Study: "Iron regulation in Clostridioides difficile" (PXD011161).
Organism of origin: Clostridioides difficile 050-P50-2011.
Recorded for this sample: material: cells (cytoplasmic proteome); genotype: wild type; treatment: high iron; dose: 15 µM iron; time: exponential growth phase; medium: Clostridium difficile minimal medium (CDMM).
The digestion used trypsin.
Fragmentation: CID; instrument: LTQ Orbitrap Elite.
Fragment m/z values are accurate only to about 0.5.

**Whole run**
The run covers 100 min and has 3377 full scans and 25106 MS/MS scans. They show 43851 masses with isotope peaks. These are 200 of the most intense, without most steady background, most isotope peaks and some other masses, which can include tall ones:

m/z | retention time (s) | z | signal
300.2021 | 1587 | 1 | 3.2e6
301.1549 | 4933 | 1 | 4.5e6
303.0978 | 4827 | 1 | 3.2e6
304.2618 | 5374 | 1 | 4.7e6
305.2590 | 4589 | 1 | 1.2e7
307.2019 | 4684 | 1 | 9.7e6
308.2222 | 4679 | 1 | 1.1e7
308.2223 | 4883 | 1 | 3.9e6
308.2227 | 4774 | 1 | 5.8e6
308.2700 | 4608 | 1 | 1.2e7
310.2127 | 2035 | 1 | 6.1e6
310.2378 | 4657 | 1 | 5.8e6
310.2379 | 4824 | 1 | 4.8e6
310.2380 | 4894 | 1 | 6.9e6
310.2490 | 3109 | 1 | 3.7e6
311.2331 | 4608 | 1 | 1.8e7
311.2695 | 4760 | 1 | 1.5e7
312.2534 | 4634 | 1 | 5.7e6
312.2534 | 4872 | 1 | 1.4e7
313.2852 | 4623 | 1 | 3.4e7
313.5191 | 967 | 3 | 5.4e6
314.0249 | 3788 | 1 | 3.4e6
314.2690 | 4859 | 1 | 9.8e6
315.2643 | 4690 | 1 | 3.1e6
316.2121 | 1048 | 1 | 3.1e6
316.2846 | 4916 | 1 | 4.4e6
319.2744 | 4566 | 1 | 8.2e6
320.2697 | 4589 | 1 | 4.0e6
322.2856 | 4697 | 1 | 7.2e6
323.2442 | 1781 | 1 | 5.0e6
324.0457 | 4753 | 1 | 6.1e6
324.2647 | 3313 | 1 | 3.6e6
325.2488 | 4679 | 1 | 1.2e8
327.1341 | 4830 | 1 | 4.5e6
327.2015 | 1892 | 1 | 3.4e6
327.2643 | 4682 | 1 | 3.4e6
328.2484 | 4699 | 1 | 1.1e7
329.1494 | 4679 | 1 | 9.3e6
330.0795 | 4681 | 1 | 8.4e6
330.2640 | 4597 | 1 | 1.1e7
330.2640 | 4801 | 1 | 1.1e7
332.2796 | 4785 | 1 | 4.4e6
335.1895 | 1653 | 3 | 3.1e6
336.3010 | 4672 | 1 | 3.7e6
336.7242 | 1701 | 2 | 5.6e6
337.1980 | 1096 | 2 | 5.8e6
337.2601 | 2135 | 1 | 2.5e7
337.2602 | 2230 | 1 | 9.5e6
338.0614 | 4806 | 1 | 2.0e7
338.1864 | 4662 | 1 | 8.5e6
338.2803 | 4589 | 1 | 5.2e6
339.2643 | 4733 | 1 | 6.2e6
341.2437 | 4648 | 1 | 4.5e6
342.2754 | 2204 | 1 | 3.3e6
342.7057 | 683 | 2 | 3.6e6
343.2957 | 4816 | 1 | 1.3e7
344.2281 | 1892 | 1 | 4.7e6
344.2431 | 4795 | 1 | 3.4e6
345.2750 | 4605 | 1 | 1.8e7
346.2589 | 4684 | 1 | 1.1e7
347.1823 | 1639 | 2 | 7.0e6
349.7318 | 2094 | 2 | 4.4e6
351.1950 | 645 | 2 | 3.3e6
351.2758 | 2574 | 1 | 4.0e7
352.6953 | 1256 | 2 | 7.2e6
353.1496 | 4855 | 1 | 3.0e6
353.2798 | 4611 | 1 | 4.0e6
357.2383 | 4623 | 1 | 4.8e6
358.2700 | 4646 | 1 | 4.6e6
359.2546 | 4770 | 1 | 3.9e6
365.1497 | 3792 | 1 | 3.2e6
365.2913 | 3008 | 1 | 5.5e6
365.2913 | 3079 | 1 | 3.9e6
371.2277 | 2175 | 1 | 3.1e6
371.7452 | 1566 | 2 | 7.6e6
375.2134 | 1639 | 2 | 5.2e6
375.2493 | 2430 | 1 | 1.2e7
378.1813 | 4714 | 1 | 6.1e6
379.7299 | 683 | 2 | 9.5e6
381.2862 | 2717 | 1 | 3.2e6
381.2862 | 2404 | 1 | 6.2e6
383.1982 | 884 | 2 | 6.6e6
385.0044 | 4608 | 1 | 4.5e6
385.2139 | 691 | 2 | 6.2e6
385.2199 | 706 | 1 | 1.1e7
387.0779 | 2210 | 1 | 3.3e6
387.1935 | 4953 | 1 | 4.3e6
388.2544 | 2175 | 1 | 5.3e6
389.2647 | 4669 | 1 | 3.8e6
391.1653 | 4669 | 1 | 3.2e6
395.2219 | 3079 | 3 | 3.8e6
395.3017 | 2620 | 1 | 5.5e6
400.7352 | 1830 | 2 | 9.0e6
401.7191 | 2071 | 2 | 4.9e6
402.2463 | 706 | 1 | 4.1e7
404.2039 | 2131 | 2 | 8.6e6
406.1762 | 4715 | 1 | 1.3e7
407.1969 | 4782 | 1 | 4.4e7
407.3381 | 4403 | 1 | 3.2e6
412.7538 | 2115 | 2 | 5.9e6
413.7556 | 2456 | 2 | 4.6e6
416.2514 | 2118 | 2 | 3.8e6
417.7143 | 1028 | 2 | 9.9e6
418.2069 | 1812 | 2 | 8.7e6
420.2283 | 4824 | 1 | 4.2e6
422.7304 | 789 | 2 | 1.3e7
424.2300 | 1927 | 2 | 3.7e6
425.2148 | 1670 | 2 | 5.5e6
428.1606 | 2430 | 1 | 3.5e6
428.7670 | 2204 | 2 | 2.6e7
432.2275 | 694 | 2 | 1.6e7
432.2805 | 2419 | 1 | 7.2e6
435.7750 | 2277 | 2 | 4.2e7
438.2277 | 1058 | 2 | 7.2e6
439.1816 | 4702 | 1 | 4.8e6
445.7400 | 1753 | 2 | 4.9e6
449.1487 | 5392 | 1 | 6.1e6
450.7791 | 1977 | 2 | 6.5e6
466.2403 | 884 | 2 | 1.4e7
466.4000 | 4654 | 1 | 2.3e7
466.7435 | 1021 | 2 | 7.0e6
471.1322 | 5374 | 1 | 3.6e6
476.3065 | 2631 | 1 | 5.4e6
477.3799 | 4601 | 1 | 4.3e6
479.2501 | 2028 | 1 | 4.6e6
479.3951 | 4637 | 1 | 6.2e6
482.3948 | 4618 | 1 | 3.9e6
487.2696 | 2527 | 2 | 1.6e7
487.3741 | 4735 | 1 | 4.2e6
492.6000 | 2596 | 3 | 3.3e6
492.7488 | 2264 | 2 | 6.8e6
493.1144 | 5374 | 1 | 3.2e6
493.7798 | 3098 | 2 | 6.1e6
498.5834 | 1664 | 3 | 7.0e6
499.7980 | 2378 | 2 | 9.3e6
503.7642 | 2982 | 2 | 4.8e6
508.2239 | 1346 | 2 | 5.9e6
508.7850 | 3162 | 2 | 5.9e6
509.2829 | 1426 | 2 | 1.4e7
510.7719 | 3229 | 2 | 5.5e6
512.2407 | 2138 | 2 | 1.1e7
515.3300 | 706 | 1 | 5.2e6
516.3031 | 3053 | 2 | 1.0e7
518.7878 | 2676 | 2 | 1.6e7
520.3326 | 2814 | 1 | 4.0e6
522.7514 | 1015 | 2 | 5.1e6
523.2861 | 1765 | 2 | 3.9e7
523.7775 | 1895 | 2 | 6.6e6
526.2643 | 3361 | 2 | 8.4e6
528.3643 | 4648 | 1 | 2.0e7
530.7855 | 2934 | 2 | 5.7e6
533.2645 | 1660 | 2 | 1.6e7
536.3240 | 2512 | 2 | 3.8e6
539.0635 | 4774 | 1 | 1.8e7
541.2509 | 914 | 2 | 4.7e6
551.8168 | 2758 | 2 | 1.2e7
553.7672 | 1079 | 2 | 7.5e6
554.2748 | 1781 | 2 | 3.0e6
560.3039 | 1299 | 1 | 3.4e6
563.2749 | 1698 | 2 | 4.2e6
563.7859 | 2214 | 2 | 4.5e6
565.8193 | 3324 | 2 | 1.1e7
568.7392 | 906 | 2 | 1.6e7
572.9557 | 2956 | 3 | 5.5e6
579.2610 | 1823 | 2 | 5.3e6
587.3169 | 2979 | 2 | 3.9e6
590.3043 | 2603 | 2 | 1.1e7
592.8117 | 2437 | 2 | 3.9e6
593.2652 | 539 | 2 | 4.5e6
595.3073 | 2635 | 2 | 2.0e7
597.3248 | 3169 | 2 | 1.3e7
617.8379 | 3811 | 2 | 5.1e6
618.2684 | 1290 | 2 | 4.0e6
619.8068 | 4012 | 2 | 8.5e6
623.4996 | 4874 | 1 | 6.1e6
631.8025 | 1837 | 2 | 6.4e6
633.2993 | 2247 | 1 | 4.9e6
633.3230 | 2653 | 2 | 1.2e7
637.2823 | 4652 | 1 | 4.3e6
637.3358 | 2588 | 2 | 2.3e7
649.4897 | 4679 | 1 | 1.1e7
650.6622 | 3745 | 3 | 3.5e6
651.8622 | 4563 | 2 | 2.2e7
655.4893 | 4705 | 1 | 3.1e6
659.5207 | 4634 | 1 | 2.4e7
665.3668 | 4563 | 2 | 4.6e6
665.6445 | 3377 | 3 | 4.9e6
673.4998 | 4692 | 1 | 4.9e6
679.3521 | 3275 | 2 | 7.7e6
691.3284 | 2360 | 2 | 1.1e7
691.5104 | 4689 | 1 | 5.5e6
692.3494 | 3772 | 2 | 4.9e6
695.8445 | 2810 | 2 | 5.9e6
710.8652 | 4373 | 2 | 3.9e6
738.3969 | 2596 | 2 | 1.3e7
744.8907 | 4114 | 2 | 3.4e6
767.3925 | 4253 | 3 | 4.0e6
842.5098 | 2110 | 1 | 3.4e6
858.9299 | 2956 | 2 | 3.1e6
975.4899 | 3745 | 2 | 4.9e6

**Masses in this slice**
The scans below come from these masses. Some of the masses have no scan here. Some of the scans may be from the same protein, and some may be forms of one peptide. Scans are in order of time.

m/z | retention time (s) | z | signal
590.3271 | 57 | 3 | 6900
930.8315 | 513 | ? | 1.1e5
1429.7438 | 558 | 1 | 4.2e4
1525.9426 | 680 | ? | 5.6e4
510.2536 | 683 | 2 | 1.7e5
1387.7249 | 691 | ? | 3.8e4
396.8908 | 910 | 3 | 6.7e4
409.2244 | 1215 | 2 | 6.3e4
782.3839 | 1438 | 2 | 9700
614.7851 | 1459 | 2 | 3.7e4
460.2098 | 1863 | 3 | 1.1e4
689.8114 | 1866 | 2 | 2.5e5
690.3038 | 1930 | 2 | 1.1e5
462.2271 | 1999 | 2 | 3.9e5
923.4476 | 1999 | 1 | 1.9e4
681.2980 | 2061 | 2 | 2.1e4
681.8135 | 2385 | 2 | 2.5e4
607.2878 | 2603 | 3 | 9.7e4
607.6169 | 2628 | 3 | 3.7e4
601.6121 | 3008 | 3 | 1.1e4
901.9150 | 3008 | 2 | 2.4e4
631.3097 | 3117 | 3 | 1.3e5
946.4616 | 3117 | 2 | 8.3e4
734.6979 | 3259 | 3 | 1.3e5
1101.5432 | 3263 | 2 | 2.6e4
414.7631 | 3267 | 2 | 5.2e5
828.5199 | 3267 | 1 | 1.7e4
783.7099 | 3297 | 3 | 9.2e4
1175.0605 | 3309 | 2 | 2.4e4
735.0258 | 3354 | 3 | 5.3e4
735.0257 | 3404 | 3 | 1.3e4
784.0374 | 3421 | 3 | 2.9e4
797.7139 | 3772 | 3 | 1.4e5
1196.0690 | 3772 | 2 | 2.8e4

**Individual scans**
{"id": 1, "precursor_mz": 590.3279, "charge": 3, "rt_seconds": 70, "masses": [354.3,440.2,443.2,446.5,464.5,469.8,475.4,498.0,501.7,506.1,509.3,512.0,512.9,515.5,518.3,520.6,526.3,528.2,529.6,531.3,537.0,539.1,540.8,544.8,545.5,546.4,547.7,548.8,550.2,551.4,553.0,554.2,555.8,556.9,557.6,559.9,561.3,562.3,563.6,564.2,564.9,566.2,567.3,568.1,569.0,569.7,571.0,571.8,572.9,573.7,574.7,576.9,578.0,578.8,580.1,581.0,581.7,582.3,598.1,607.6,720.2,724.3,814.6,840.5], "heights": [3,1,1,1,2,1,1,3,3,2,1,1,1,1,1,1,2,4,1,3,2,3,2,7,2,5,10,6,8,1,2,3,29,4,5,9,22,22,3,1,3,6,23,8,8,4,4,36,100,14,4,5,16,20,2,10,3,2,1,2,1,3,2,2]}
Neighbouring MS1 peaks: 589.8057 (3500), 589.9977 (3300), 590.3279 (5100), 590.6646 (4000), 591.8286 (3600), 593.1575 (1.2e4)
Proposed peptide: no confident match

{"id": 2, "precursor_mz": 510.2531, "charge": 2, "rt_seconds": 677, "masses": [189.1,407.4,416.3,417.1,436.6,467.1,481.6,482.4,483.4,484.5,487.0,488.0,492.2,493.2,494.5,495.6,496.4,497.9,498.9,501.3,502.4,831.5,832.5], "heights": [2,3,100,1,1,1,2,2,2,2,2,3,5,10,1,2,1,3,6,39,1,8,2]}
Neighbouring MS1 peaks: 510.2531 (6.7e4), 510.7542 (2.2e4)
Proposed peptide: no reliable match

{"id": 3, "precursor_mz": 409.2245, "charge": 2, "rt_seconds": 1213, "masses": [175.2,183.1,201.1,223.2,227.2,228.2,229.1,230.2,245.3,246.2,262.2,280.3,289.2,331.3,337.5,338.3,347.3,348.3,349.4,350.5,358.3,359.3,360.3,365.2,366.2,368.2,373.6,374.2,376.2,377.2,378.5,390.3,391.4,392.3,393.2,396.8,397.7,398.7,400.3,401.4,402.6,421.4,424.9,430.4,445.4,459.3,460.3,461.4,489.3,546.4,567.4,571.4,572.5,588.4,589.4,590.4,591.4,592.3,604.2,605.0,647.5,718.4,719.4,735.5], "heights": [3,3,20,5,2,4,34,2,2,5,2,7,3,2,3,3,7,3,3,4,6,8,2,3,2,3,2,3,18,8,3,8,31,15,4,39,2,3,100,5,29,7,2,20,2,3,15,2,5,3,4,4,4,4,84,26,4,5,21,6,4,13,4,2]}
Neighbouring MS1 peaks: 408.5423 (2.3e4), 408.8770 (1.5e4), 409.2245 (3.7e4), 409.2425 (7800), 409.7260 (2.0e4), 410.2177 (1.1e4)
Proposed peptide: VEETIAR
P(correct): 99%
Peak identities: [(175.2, "y(1)"), (201.1, "a(2)"), (228.2, "y(2)-H2O"), (229.1, "b(2)"), (246.2, "y(2)"), (359.3, "y(3)"), (360.3, "y(3) 13C"), (400.3, "parent-H2O++"), (459.3, "b(4)"), (460.3, "y(4)"), (461.4, "y(4) 13C"), (571.4, "y(5)-H2O"), (589.4, "y(5)"), (590.4, "y(5) 13C"), (718.4, "y(6)"), (719.4, "y(6) 13C")]

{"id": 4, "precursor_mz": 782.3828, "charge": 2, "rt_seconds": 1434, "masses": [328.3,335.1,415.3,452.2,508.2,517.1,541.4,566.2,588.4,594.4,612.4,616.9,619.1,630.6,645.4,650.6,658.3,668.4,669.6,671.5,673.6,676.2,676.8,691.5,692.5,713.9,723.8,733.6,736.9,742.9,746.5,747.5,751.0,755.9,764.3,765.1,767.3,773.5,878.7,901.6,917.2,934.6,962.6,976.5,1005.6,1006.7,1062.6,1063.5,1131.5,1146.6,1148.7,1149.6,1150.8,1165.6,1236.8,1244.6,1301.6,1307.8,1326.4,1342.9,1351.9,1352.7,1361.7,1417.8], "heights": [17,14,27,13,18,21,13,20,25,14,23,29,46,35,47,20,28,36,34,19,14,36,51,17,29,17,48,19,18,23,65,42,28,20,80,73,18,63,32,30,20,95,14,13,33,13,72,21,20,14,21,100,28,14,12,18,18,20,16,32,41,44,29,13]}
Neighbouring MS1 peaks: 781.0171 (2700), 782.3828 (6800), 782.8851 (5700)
Proposed peptide: VIN(+0.98)SSGASTTGGNNVGK
P(correct): 98%
Peak identities: [(328.3, "b(3)"), (415.3, "b(4)"), (541.4, "b(6)-H2O"), (588.4, "y(6)"), (612.4, "b(7)-H2O"), (619.1, "y(14)++"), (630.6, "b(7)"), (645.4, "y(7)"), (746.5, "y(8)"), (773.5, "parent-H2O++"), (934.6, "y(10)"), (976.5, "b(11)"), (1005.6, "y(11)"), (1006.7, "y(11) 13C"), (1062.6, "y(12)"), (1063.5, "y(12) 13C"), (1149.6, "y(13)"), (1236.8, "y(14)"), (1244.6, "b(14)-NH3"), (1417.8, "b(16)")]

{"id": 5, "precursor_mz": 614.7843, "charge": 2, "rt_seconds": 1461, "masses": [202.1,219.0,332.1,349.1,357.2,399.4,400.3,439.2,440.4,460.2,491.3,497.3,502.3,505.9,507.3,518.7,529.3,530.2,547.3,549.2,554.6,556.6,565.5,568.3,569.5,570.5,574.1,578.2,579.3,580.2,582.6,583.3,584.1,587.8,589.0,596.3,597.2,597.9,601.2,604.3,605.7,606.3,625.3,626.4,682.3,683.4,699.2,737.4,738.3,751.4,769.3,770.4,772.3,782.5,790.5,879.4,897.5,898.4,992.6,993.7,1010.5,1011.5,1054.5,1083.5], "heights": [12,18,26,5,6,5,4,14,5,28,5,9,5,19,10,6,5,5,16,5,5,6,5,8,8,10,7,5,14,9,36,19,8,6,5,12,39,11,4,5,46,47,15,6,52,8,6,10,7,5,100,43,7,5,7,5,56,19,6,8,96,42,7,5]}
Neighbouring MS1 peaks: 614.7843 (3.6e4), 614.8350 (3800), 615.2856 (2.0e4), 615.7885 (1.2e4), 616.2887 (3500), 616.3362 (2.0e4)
Proposed peptide: AM(+15.99)LQSGGETYR
P(correct): 99%
Peak identities: [(202.1, "b(2)-NH3"), (219.0, "b(2)"), (332.1, "b(3)"), (439.2, "y(3)"), (440.4, "y(3) 13C"), (460.2, "b(4)"), (505.9, "y(9)++"), (529.3, "b(5)-H2O"), (547.3, "b(5)"), (568.3, "y(4)"), (570.5, "y(10)-H2O++"), (579.3, "y(10)++"), (604.3, "b(6)"), (605.7, "parent-H2O++"), (625.3, "y(5)"), (626.4, "y(5) 13C"), (682.3, "y(6)"), (683.4, "y(6) 13C"), (751.4, "y(7)-H2O"), (769.3, "y(7)"), (770.4, "y(7) 13C"), (772.3, "b(8)-H2O"), (879.4, "y(8)-H2O"), (897.5, "y(8)"), (898.4, "y(8) 13C"), (992.6, "y(9)-H2O"), (1010.5, "y(9)"), (1011.5, "y(9) 13C"), (1054.5, "b(10)")]

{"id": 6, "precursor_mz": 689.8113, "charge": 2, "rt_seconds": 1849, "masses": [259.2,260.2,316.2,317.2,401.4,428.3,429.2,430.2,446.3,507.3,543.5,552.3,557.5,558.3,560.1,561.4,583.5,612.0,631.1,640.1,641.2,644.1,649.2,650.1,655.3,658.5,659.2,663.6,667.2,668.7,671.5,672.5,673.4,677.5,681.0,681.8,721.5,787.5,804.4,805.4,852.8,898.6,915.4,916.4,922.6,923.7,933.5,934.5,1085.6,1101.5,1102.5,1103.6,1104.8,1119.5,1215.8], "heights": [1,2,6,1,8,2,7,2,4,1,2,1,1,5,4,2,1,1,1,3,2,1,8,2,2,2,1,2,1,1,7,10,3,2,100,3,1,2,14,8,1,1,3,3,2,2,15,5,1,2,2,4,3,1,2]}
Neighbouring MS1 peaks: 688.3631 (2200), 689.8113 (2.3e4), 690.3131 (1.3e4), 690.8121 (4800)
Proposed peptide: QM(+15.99)GLEDENGEIK
P(correct): 99%
Peak identities: [(316.2, "b(3)-NH3"), (429.2, "b(4)-NH3"), (430.2, "b(4)-NH3 13C"), (558.3, "b(5)-NH3"), (671.5, "y(6)-H2O"), (672.5, "y(6)-NH3 or b(6)-H2O"), (681.0, "parent-H2O++"), (787.5, "y(7)-NH3"), (804.4, "y(7)"), (805.4, "y(7) 13C"), (933.5, "y(8)"), (934.5, "y(8) 13C"), (1102.5, "b(10)-NH3"), (1103.6, "y(10)"), (1104.8, "y(10) 13C"), (1119.5, "b(10)")]

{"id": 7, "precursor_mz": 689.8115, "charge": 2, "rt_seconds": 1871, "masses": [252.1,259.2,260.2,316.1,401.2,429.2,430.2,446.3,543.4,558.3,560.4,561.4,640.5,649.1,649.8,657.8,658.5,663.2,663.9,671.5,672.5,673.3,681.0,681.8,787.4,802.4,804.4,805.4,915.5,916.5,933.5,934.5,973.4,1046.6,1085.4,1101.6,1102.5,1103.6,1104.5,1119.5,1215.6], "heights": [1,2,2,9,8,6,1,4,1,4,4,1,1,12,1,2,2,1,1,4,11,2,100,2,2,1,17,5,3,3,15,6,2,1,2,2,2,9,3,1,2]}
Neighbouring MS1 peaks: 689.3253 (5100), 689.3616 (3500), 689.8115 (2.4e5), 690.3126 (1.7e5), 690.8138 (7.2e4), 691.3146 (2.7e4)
Same precursor as scan 6 and at about the same time. Shared peaks include scan 6's y(7), y(8) and y(10).
Proposed peptide: QM(+15.99)GLEDENGEIK
P(correct): 99%
Peak identities: [(259.2, "b(2)-NH3"), (260.2, "y(2)"), (316.1, "b(3)-NH3"), (429.2, "b(4)-NH3"), (430.2, "b(4)-NH3 13C"), (558.3, "b(5)-NH3"), (560.4, "y(5)"), (561.4, "y(5) 13C"), (671.5, "y(6)-H2O"), (672.5, "y(6)-NH3 or b(6)-H2O"), (681.0, "parent-H2O++"), (787.4, "y(7)-NH3"), (802.4, "b(7)-NH3"), (804.4, "y(7)"), (805.4, "y(7) 13C"), (933.5, "y(8)"), (934.5, "y(8) 13C"), (973.4, "b(9)-NH3"), (1101.6, "b(10)-H2O"), (1102.5, "b(10)-NH3"), (1103.6, "y(10)"), (1104.5, "y(10) 13C")]

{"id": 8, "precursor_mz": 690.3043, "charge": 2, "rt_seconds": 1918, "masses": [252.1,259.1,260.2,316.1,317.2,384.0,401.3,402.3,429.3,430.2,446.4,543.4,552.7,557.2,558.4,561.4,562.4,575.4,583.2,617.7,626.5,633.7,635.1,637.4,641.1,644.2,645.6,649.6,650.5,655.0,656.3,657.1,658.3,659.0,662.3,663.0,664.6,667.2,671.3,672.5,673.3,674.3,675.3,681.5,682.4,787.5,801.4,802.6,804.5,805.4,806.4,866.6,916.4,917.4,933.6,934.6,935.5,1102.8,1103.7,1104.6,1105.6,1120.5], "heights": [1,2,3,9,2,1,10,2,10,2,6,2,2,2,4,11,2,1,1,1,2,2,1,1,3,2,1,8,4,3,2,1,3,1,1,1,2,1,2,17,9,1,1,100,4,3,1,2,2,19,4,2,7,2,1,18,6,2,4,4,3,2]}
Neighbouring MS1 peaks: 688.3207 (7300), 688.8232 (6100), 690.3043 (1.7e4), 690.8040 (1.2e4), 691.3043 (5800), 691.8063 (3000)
Proposed peptide: QM(+15.99)GLEDEN(+0.98)GEIK
P(correct): 80%
Other possibilities: other (prob. 20%)
Peak identities: [(260.2, "y(2)"), (316.1, "b(3)-NH3"), (429.3, "b(4)-NH3"), (430.2, "b(4)-NH3 13C"), (558.4, "b(5)-NH3"), (561.4, "y(5)"), (562.4, "y(5) 13C"), (672.5, "b(6)-H2O or y(6)-H2O"), (681.5, "parent-H2O++"), (787.5, "y(7)-H2O"), (805.4, "y(7)"), (806.4, "y(7) 13C"), (934.6, "y(8) or b(8)"), (1104.6, "y(10)"), (1105.6, "y(10) 13C")]

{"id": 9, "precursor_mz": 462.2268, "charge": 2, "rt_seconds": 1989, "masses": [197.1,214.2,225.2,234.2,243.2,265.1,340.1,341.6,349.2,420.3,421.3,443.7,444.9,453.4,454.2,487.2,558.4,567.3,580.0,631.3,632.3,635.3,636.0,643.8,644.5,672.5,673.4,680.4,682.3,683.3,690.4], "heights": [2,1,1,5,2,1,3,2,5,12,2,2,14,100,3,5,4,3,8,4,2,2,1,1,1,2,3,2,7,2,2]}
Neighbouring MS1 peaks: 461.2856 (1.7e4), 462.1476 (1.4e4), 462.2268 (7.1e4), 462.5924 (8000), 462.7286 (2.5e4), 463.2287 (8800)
Proposed peptide: QIDFADSK
P(correct): 99%
Peak identities: [(234.2, "y(2)"), (340.1, "b(3)-NH3"), (349.2, "y(3)"), (420.3, "y(4)"), (421.3, "y(4) 13C"), (453.4, "parent-H2O++"), (487.2, "b(4)-NH3"), (558.4, "b(5)-NH3"), (567.3, "y(5)"), (672.5, "b(6)-H2O"), (673.4, "b(6)-NH3"), (682.3, "y(6)"), (683.3, "y(6) 13C"), (690.4, "b(6)")]

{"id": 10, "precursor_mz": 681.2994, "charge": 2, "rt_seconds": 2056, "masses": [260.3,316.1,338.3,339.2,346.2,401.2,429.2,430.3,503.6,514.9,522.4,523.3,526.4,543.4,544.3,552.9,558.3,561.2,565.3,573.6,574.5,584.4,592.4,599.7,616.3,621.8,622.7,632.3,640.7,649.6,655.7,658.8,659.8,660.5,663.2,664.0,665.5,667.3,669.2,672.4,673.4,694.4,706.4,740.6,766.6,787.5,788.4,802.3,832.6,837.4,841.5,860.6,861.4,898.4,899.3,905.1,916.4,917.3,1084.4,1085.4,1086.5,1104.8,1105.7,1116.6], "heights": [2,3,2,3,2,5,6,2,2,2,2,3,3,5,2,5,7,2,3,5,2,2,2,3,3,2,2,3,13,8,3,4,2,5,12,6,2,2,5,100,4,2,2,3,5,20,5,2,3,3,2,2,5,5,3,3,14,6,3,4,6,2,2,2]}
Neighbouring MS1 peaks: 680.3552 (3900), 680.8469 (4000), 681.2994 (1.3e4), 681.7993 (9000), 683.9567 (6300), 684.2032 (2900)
Proposed peptide: (-17.03)-QM(+15.99)GLEDENGEIK
P(correct): 95%
Peak identities: [(260.3, "y(2)"), (316.1, "b(3)"), (401.2, "a(4)"), (429.2, "b(4)"), (430.3, "b(4) 13C"), (558.3, "b(5)"), (672.4, "parent-H2O++"), (787.5, "y(7)-NH3"), (788.4, "y(7)-NH3 13C"), (802.3, "b(7)"), (898.4, "b(8)-H2O"), (916.4, "b(8)"), (917.3, "b(8) 13C"), (1084.4, "b(10)-H2O"), (1085.4, "b(10)-NH3")]

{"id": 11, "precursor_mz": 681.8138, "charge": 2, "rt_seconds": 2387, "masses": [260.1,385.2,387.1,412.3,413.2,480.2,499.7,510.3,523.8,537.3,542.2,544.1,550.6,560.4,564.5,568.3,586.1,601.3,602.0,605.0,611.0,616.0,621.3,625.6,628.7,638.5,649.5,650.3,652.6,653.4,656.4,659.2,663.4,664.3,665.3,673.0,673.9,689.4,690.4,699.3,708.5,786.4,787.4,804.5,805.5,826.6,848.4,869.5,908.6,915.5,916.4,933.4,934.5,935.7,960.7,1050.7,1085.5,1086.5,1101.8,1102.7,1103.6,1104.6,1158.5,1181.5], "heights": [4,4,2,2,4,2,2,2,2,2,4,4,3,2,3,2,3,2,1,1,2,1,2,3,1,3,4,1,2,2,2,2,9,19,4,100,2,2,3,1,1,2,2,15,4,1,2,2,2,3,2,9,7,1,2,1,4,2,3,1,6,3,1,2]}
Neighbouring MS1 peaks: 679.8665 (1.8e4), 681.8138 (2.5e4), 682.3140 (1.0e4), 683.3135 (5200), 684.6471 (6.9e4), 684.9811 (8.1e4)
Against scan 7, the neutral mass is about 16.00 Da lighter. Recurring here: that scan's y(5), y(7) and y(8).
Proposed peptide: QMGLEDENGEIK
P(correct): 99%
Peak identities: [(413.2, "b(4)-NH3"), (523.8, "y(9)++"), (542.2, "b(5)-NH3"), (560.4, "y(5)"), (673.0, "parent-H2O++"), (689.4, "y(6)"), (804.5, "y(7)"), (805.5, "y(7) 13C"), (915.5, "y(8)-H2O"), (933.4, "y(8)"), (934.5, "y(8) 13C")]

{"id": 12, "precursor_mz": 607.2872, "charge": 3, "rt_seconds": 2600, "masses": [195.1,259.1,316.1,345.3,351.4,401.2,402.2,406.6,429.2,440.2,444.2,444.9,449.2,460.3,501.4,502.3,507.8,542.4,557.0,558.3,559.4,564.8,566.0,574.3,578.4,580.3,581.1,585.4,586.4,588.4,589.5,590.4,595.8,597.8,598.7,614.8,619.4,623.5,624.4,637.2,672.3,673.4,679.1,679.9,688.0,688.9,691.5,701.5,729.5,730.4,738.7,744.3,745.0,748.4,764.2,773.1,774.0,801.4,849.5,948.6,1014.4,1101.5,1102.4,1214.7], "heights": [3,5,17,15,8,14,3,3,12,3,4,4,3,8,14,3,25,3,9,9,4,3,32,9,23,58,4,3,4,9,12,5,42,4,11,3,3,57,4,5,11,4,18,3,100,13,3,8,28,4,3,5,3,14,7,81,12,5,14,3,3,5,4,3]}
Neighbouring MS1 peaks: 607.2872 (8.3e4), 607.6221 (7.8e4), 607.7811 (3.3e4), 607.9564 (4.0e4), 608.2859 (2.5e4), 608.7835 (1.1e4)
Proposed peptide: QM(+15.99)GLEDENGEIKDLGR
P(correct): 99%
Peak identities: [(259.1, "b(2)-NH3"), (316.1, "b(3)-NH3"), (345.3, "y(3)"), (351.4, "y(6)++"), (429.2, "b(4)-NH3"), (444.2, "y(8)++"), (460.3, "y(4)"), (501.4, "y(9)++"), (557.0, "y(10)-H2O++ or b(5)-H2O"), (566.0, "y(10)++"), (588.4, "y(5)"), (623.5, "y(11)++"), (679.1, "y(12)-H2O++"), (688.0, "y(12)++"), (701.5, "y(6)"), (729.5, "b(13)-H2O++"), (744.3, "y(13)++"), (773.1, "y(14)++"), (801.4, "b(7)-H2O")]

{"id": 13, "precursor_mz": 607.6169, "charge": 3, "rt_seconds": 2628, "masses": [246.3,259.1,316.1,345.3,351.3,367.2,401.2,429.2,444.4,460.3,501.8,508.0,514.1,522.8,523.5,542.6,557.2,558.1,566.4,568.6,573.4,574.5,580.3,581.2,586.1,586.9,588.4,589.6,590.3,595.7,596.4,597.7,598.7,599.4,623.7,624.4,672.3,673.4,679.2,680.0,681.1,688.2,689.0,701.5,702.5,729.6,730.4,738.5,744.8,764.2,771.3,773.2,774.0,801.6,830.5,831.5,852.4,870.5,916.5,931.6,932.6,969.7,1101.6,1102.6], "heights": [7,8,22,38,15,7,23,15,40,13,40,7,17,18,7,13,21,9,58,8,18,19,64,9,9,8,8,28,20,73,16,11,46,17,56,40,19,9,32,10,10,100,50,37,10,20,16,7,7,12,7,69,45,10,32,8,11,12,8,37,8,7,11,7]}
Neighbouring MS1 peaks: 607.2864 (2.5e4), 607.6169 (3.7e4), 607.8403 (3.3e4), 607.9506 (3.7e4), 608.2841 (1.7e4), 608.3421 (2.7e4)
Relative to scan 12, this peptide measures about 0.99 Da heavier. The peaks in common include scan 12's y(6)++, y(8)++, y(9)++, y(10)++, y(11)++, y(12)++, y(13)++ and y(14)++.
Proposed peptide: QM(+15.99)GLEDEN(+0.98)GEIKDLGR
P(correct): 98%
Peak identities: [(259.1, "b(2)-NH3"), (316.1, "b(3)-NH3"), (345.3, "y(3)"), (351.3, "y(6)++"), (429.2, "b(4)-NH3"), (444.4, "y(8)++"), (460.3, "y(4)"), (501.8, "y(9)++"), (557.2, "b(5)-H2O or y(10)-H2O++"), (566.4, "y(10)++"), (588.4, "y(5)"), (623.7, "y(11)++"), (672.3, "b(6)-H2O or b(12)-H2O++"), (688.2, "y(12)++"), (701.5, "y(6)"), (702.5, "y(6) 13C"), (744.8, "y(13)++"), (773.2, "y(14)++"), (830.5, "y(7)"), (831.5, "y(7) 13C")]

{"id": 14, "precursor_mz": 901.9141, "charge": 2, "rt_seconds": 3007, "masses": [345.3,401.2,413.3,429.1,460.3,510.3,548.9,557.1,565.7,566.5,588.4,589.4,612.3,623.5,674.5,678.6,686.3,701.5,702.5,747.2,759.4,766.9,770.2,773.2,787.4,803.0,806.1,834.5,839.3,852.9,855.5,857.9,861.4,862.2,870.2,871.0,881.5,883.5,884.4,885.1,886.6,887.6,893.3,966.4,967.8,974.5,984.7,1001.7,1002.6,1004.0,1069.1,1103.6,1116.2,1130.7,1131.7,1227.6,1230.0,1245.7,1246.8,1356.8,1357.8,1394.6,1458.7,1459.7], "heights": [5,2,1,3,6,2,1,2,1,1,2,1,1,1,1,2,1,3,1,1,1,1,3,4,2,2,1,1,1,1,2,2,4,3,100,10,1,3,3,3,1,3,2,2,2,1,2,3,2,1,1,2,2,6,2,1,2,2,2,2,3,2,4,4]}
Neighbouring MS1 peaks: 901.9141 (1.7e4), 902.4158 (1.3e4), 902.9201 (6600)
Against scan 12, the neutral mass is about 17.03 Da lighter. Recurring here: scan 12's y(3), y(4), y(5), y(6) and y(14)++.
Proposed peptide: (-17.03)-QM(+15.99)GLEDENGEIKDLGR
P(correct): 99%
Peak identities: [(345.3, "y(3)"), (401.2, "a(4)"), (429.1, "b(4)"), (460.3, "y(4)"), (588.4, "y(5)"), (589.4, "y(5) 13C"), (701.5, "y(6)"), (702.5, "y(6) 13C"), (773.2, "y(14)++"), (887.6, "y(8)"), (1001.7, "y(9)"), (1002.6, "y(9) 13C"), (1130.7, "y(10)"), (1131.7, "y(10) 13C"), (1357.8, "y(12)-NH3"), (1458.7, "b(13)"), (1459.7, "b(13) 13C")]

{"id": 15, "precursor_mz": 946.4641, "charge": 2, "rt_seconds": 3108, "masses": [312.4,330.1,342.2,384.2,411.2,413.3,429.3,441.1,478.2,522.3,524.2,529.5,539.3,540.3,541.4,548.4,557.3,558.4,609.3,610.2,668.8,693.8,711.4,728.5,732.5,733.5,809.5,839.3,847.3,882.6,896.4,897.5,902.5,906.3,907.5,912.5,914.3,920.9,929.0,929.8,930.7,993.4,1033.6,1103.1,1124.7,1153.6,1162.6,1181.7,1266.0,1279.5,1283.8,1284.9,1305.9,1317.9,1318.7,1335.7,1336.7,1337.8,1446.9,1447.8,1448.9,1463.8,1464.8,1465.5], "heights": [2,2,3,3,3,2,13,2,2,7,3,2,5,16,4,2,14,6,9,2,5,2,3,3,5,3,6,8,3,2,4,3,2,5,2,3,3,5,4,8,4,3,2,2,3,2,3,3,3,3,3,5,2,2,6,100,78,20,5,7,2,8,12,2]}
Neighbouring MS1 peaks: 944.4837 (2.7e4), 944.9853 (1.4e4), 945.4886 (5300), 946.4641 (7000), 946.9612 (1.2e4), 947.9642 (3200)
Proposed peptide: TNNVQPGGNNSSLSFLDK
P(correct): 99%
Peak identities: [(330.1, "b(3)"), (411.2, "b(4)-H2O"), (429.3, "b(4)"), (522.3, "y(4)"), (539.3, "b(5)-H2O"), (540.3, "b(5)-NH3"), (541.4, "b(5)-NH3 13C"), (557.3, "b(5)"), (558.4, "b(5) 13C"), (609.3, "y(5)"), (610.2, "y(5) 13C"), (711.4, "b(7)"), (732.5, "y(14)++"), (809.5, "y(7)"), (1124.7, "y(10)"), (1153.6, "b(12)-NH3"), (1181.7, "y(11)"), (1283.8, "b(13)"), (1318.7, "y(13)-NH3"), (1335.7, "y(13)"), (1336.7, "y(13) 13C"), (1463.8, "y(14)")]

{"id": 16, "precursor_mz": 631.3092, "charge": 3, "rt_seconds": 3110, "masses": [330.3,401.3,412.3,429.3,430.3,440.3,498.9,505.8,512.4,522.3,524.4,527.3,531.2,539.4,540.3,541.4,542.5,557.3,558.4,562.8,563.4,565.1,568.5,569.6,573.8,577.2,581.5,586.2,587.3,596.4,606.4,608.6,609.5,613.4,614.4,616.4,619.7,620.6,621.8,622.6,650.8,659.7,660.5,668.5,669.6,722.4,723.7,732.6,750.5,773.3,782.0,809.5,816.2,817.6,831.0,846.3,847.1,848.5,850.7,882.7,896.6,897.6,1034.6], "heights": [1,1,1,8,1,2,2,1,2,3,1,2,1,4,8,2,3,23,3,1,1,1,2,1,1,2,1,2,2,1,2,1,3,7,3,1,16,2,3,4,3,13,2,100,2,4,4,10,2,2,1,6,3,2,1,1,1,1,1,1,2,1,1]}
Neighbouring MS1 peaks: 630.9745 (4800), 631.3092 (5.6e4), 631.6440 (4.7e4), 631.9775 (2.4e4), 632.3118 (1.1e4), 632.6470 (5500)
The same neutral mass as scan 15, in a different charge state and at about the same time. The peaks in common include that scan's b(4), b(5), y(4), y(5), y(7) and y(14)++.
Proposed peptide: TNNVQPGGNNSSLSFLDK
P(correct): 99%
Peak identities: [(429.3, "b(4)"), (430.3, "b(4) 13C"), (498.9, "b(10)++"), (522.3, "y(4)"), (539.4, "b(5)-H2O"), (540.3, "b(5)-NH3"), (541.4, "b(5)-NH3 13C"), (542.5, "b(11)++"), (557.3, "b(5)"), (558.4, "b(5) 13C"), (609.5, "y(5)"), (619.7, "y(12)++"), (659.7, "y(13)-H2O++ or y(13)-NH3++"), (668.5, "y(13)++"), (722.4, "y(6)"), (732.6, "y(14)++"), (809.5, "y(7)"), (816.2, "b(16)++")]

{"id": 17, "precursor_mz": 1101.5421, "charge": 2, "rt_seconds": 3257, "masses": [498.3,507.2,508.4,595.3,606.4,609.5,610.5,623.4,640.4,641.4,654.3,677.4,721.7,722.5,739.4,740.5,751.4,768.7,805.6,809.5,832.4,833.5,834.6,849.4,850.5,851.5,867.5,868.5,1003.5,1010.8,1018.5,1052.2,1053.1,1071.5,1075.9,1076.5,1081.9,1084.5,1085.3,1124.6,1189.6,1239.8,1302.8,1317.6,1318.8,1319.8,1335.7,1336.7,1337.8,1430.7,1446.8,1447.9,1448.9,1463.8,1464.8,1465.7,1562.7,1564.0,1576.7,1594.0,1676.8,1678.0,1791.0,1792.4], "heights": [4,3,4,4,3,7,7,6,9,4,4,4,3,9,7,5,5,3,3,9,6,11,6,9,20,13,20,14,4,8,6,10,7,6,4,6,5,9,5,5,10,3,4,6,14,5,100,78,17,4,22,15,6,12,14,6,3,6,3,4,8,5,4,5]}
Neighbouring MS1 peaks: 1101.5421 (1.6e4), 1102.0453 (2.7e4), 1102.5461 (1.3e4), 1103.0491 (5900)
Against scan 15, the neutral mass is about 310.16 Da heavier. The peaks in common include that scan's y(5), y(7), y(10), y(13) and y(14). Shifted by that mass: that scan's b(3) to 640.4 (b(6) here), b(4) to 739.4 (b(7) here), b(5) to 867.5 (b(8) here).
Proposed peptide: VPNTNNVQPGGNNSSLSFLDK
P(correct): 99%
Peak identities: [(498.3, "a(5)"), (508.4, "b(5)-H2O"), (609.5, "y(5)"), (623.4, "b(6)-NH3"), (640.4, "b(6)"), (641.4, "b(6) 13C"), (722.5, "y(6)"), (739.4, "b(7)"), (809.5, "y(7)"), (849.4, "b(8)-H2O"), (850.5, "b(8)-NH3"), (851.5, "b(8)-NH3 13C"), (867.5, "b(8)"), (868.5, "b(8) 13C"), (1052.2, "y(20)++"), (1124.6, "y(10)"), (1317.6, "y(13)-H2O"), (1335.7, "y(13)"), (1336.7, "y(13) 13C"), (1463.8, "y(14)"), (1464.8, "y(14) 13C"), (1562.7, "y(15)"), (1676.8, "y(16)"), (1678.0, "y(16) 13C"), (1791.0, "y(17)")]

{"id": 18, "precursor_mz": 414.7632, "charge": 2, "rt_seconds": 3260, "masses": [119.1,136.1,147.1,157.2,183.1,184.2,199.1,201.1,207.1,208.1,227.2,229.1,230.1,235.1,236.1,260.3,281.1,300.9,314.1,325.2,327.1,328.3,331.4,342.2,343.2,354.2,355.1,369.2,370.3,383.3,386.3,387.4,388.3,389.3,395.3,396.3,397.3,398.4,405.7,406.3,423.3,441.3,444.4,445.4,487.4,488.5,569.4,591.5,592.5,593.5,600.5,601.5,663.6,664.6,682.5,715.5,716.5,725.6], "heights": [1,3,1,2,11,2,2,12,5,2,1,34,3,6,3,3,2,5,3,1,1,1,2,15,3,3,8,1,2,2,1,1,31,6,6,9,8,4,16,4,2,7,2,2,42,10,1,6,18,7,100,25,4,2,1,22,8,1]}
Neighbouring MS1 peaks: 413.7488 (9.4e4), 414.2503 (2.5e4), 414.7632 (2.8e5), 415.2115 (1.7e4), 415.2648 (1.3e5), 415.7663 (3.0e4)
Proposed peptide: LDIVGALK
P(correct): 99%
Peak identities: [(201.1, "a(2)"), (229.1, "b(2)"), (260.3, "y(2)"), (300.9, "y(6)++"), (331.4, "y(3)"), (342.2, "b(3)"), (370.3, "y(4)-H2O"), (388.3, "y(4)"), (389.3, "y(4) 13C"), (405.7, "parent-H2O++"), (441.3, "b(4)"), (487.4, "y(5)"), (488.5, "y(5) 13C"), (569.4, "b(6)"), (600.5, "y(6)"), (601.5, "y(6) 13C"), (715.5, "y(7)"), (716.5, "y(7) 13C")]

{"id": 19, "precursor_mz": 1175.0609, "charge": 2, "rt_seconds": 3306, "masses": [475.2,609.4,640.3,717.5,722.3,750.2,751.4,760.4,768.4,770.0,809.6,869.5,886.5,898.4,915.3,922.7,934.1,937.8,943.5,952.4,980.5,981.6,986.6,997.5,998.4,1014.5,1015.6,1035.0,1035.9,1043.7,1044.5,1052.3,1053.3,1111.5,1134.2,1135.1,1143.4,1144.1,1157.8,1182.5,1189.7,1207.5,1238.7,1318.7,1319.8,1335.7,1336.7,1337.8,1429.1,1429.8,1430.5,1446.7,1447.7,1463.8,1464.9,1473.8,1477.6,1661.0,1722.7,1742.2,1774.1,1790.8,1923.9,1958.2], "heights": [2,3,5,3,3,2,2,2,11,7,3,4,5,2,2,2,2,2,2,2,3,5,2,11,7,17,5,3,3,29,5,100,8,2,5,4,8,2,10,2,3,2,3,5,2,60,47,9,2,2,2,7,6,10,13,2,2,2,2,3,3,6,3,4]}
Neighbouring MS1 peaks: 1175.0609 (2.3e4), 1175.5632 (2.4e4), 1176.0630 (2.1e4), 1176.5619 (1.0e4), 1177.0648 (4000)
Against scan 17, the neutral mass is about 147.04 Da heavier. Recurring here: scan 17's y(5), y(6), y(7), y(13), y(14), y(17) and y(20)++. Shifted by that mass: that scan's b(7) to 886.5 (b(8) here), b(8) to 1014.5 (b(9) here).
Proposed peptide: M(+15.99)VPNTNNVQPGGNNSSLSFLDK
P(correct): 90%
Peak identities: [(609.4, "y(5)"), (722.3, "y(6)"), (809.6, "y(7)"), (869.5, "b(8)-NH3"), (886.5, "b(8)"), (986.6, "a(9)"), (997.5, "b(9)-NH3"), (998.4, "b(9)-NH3 13C"), (1014.5, "b(9)"), (1015.6, "b(9) 13C"), (1052.3, "y(20)++"), (1111.5, "b(10)"), (1238.7, "y(12)"), (1318.7, "y(13)-NH3"), (1319.8, "y(13)-NH3 13C"), (1335.7, "y(13)"), (1336.7, "y(13) 13C"), (1446.7, "y(14)-NH3"), (1447.7, "y(14)-NH3 13C"), (1463.8, "y(14)"), (1790.8, "y(17)")]

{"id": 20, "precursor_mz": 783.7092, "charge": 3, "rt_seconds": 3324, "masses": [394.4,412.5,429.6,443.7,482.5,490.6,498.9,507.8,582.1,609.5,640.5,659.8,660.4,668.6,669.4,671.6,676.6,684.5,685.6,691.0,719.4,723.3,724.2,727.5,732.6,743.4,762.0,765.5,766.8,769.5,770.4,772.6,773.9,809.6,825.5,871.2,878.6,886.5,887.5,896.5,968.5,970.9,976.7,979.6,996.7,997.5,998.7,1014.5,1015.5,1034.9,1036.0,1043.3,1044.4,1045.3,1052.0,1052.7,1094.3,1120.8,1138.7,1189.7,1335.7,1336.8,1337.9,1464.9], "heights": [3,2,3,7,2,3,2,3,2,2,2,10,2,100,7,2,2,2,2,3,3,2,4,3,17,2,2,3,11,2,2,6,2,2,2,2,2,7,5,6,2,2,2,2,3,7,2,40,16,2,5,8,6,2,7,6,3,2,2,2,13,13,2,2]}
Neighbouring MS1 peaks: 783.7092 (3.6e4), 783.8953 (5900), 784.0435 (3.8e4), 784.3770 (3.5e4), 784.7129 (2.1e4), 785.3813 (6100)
The same neutral mass as scan 19, at another charge and at about the same time. The peaks in common include that scan's b(8), b(9), y(5), y(7), y(13) and y(20)++.
Proposed peptide: M(+15.99)VPNTNNVQPGGNNSSLSFLDK
P(correct): 90%
Peak identities: [(609.5, "y(5)"), (659.8, "y(13)-H2O++ or y(13)-NH3++"), (668.6, "y(13)++"), (727.5, "b(14)++"), (732.6, "y(14)++"), (770.4, "b(7)-NH3"), (809.6, "y(7)"), (886.5, "b(8)"), (887.5, "b(8) 13C"), (896.5, "y(8)"), (997.5, "b(9)-NH3"), (998.7, "b(9)-NH3 13C"), (1014.5, "b(9)"), (1015.5, "b(9) 13C"), (1043.3, "y(20)-H2O++"), (1052.0, "y(20)++"), (1335.7, "y(13)")]

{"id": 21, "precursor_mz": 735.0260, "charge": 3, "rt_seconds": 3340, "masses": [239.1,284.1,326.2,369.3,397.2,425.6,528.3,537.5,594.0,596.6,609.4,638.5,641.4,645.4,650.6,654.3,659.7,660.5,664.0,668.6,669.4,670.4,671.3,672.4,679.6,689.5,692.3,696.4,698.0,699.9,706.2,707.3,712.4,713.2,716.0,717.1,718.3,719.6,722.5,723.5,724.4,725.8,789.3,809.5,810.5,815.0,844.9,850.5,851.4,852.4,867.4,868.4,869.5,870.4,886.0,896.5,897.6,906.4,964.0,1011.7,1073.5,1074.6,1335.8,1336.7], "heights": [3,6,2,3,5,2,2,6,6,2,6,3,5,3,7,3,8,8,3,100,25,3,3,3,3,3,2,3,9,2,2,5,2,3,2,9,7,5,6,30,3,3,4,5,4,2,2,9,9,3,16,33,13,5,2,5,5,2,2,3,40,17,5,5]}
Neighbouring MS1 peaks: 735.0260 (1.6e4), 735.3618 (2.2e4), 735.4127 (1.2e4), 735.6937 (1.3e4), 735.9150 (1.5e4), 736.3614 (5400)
Proposed peptide: VPNTN(+0.98)NVQPGGNNSSLSFLDK
P(correct): 30%
Other possibilities: VPN(+0.98)TNNVQPGGNNSSLSFLDK (prob. 30%); VPNTNN(+0.98)VQPGGNNSSLSFLDK (prob. 25%); other (prob. 15%)
Same sequence; the site is what is uncertain.
Peak identities under the best match: [(609.4, "y(5)"), (641.4, "b(6)"), (654.3, "b(13)++"), (668.6, "y(13)++"), (698.0, "b(14)++"), (722.5, "y(6)"), (723.5, "y(14)-H2O++ or b(7)-NH3"), (809.5, "y(7)"), (850.5, "b(8)-H2O"), (851.4, "b(8)-NH3"), (852.4, "b(8)-NH3 13C"), (868.4, "b(8)"), (869.5, "b(8) 13C"), (1335.8, "y(13)"), (1336.7, "y(13) 13C")]

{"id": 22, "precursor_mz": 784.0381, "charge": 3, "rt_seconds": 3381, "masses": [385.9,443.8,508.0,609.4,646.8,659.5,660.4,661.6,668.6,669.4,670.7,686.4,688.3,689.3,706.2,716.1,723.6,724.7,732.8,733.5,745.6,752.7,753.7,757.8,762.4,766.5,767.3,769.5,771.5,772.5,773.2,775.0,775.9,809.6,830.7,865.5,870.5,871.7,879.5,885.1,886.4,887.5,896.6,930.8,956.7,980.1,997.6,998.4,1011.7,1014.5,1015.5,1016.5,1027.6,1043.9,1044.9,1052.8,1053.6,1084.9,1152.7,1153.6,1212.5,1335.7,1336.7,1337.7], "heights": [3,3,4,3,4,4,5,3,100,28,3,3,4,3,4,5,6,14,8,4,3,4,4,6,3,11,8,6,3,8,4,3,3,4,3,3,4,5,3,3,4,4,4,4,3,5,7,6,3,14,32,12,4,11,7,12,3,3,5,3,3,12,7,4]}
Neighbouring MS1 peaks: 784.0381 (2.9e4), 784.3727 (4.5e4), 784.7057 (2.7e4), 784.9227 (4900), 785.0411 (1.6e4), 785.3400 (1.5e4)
Proposed peptide: M(+15.99)VPN(+0.98)TNNVQPGGNNSSLSFLDK
P(correct): 25%
Other possibilities: M(+15.99)VPNTN(+0.98)NVQPGGNNSSLSFLDK (prob. 25%); M(+15.99)VPNTNN(+0.98)VQPGGNNSSLSFLDK (prob. 15%); M(+15.99)VPNTNNVQ(+0.98)PGGNNSSLSFLDK (prob. 10%); other (prob. 25%)
Same sequence; the site is what is uncertain.
Peak identities under the best match: [(609.4, "y(5)"), (668.6, "y(13)++"), (732.8, "y(14)++"), (879.5, "y(8)-NH3"), (1015.5, "b(9)"), (1016.5, "b(9) 13C"), (1043.9, "y(20)-H2O++ or y(20)-NH3++"), (1052.8, "y(20)++"), (1335.7, "y(13)"), (1336.7, "y(13) 13C")]

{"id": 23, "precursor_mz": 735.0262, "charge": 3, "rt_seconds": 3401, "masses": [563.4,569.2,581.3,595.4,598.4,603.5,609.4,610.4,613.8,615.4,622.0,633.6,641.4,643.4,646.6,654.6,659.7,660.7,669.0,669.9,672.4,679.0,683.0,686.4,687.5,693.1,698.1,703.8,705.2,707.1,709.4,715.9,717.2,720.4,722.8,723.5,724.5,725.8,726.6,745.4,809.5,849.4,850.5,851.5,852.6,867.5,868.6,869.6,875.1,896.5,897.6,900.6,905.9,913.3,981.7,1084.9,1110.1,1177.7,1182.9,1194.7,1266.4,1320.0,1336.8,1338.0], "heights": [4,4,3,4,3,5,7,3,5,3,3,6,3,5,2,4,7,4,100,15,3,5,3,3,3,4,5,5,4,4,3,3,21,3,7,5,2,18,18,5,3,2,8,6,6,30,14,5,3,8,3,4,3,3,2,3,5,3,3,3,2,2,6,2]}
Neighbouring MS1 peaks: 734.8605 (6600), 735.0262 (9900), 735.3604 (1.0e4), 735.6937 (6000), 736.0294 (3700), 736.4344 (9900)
Proposed peptide: VPNTNNVQPGGN(+0.98)NSSLSFLDK
P(correct): 40%
Other possibilities: VPNTNNVQPGGNN(+0.98)SSLSFLDK (prob. 40%); other (prob. 20%)
Same sequence; the site is what is uncertain.
Peak identities under the best match: [(563.4, "y(10)++"), (609.4, "y(5)"), (610.4, "y(5) 13C"), (669.0, "y(13)++"), (809.5, "y(7)"), (850.5, "b(8)-NH3"), (867.5, "b(8)"), (868.6, "b(8) 13C")]

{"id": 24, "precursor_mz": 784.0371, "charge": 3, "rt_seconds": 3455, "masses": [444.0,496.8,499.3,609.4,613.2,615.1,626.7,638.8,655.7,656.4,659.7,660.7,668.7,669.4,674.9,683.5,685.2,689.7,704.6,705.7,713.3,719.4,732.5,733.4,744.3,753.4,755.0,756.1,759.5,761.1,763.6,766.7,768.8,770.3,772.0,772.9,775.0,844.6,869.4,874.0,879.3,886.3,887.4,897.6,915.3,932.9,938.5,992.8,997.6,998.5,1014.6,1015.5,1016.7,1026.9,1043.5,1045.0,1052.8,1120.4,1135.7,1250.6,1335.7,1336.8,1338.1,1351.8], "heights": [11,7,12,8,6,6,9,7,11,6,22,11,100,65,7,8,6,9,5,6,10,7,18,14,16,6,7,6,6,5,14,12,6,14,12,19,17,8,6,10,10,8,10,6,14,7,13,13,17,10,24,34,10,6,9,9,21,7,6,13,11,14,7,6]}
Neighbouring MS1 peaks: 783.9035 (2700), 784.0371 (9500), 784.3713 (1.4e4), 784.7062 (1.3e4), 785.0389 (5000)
Proposed peptide: M(+15.99)VPNTN(+0.98)NVQPGGNNSSLSFLDK
P(correct): 15%
Other possibilities: M(+15.99)VPNTNN(+0.98)VQPGGNNSSLSFLDK (prob. 15%); M(+15.99)VPN(+0.98)TNNVQPGGNNSSLSFLDK (prob. 10%); M(+15.99)VPNTNNVQPGGN(+0.98)NSSLSFLDK (prob. 5%); other (prob. 55%)
Same sequence; the site is what is uncertain.
Peak identities under the best match: [(609.4, "y(5)"), (656.4, "b(6)-H2O"), (668.7, "y(13)++"), (732.5, "y(14)++"), (770.3, "b(7)-H2O"), (772.9, "y(15)-H2O++"), (869.4, "b(8)-H2O"), (887.4, "b(8)"), (915.3, "b(18)++"), (997.6, "b(9)-H2O"), (1015.5, "b(9)"), (1043.5, "y(20)-H2O++"), (1045.0, "b(20)++"), (1052.8, "y(20)++"), (1335.7, "y(13)")]

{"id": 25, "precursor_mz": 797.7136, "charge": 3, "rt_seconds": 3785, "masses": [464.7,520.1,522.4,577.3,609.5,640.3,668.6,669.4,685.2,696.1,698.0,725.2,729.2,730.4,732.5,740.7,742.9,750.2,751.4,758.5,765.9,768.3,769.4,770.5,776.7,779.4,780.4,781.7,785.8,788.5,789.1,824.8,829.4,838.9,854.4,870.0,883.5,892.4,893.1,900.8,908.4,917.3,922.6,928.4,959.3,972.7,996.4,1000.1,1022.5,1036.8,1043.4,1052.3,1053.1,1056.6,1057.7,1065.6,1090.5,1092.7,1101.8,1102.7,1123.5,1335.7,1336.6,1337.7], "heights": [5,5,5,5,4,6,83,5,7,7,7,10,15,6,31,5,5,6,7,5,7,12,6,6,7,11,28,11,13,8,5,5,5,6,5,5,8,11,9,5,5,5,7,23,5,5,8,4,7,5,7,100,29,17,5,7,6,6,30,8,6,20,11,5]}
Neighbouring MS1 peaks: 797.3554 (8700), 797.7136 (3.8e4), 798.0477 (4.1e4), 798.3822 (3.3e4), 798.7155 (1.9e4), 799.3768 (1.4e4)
Compared with scan 19, this peptide measures about 42.01 Da heavier. Recurring here: that scan's y(5), y(13) and y(20)++. Moved by the same mass: scan 19's b(8) to 928.4, b(9) to 1056.6.
Proposed peptide: (+42.01)-M(+15.99)VPNTNNVQPGGNNSSLSFLDK
P(correct): 90%
Peak identities: [(522.4, "y(4)"), (609.5, "y(5)"), (668.6, "y(13)++"), (732.5, "y(14)++"), (781.7, "y(15)++"), (829.4, "b(7)"), (892.4, "b(17)++"), (928.4, "b(8)"), (1052.3, "y(20)++"), (1056.6, "b(9)"), (1057.7, "b(9) 13C"), (1065.6, "b(20)++"), (1101.8, "y(21)++"), (1335.7, "y(13)"), (1336.6, "y(13) 13C")]

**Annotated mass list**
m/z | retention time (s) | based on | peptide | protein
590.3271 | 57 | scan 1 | unknown | -
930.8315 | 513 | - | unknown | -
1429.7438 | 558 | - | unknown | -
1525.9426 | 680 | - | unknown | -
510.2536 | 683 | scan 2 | unknown | -
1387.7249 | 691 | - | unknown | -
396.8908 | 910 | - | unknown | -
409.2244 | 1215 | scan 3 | VEETIAR | Membrane spanning protein (A0A381I611)
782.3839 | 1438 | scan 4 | VIN(+0.98)SSGASTTGGNNVGK | fryC
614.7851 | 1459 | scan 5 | AM(+15.99)LQSGGETYR | Membrane spanning protein (A0A381I611)
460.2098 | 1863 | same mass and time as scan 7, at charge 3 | QM(+15.99)GLEDENGEIK | Permease (Q183D7)
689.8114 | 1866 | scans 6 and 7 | QM(+15.99)GLEDENGEIK | Permease (Q183D7)
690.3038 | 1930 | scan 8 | QM(+15.99)GLEDEN(+0.98)GEIK (uncertain) | Permease (Q183D7), if the peptide is right
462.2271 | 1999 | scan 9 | QIDFADSK | Permease (Q183D7)
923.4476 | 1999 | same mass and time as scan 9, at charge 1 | QIDFADSK | Permease (Q183D7)
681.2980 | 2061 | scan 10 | (-17.03)-QM(+15.99)GLEDENGEIK | Permease (Q183D7)
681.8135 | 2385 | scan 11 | QMGLEDENGEIK | Permease (Q183D7)
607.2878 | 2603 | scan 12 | QM(+15.99)GLEDENGEIKDLGR | Permease (Q183D7)
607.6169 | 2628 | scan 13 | QM(+15.99)GLEDEN(+0.98)GEIKDLGR | Permease (Q183D7)
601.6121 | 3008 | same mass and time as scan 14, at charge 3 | (-17.03)-QM(+15.99)GLEDENGEIKDLGR | Permease (Q183D7)
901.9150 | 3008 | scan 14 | (-17.03)-QM(+15.99)GLEDENGEIKDLGR | Permease (Q183D7)
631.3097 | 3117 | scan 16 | TNNVQPGGNNSSLSFLDK | Permease (Q183D7)
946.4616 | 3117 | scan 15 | TNNVQPGGNNSSLSFLDK | Permease (Q183D7)
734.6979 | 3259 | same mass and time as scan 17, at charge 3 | VPNTNNVQPGGNNSSLSFLDK | Permease (Q183D7)
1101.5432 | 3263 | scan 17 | VPNTNNVQPGGNNSSLSFLDK | Permease (Q183D7)
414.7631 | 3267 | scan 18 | LDIVGALK | Permease (Q183D7)
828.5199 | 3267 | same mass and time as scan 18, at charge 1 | LDIVGALK | Permease (Q183D7)
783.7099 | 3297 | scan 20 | M(+15.99)VPNTNNVQPGGNNSSLSFLDK | Permease (Q183D7)
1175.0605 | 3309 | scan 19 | M(+15.99)VPNTNNVQPGGNNSSLSFLDK | Permease (Q183D7)
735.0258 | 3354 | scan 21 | VPNTN(+0.98)NVQPGGNNSSLSFLDK (site uncertain) | Permease (Q183D7)
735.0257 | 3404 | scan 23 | VPNTNNVQPGGN(+0.98)NSSLSFLDK (site uncertain) | Permease (Q183D7)
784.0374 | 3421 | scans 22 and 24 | M(+15.99)VPN(+0.98)TNNVQPGGNNSSLSFLDK (only a guess) | Permease (Q183D7), if the peptide is right
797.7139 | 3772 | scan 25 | (+42.01)-M(+15.99)VPNTNNVQPGGNNSSLSFLDK | Permease (Q183D7)
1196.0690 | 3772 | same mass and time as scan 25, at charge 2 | (+42.01)-M(+15.99)VPNTNNVQPGGNNSSLSFLDK | Permease (Q183D7)

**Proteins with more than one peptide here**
- Scans 3 and 5: 2 peptides of Membrane spanning protein (yjjP_1, A0A381I611). These scans cover residues 28-45 of its 265 residues.
- Scans 6, 7, 9, 10, 11, 12, 13, 14, 15, 16, 17, 18, 19, 20, 21, 23 and 25: 7 peptides of Permease (CD630_27040, Q183D7). These scans cover residues 1-22, 248-255, 283-298 and 380-387 of its 447 residues. Scans 8, 22 and 24 may belong here too.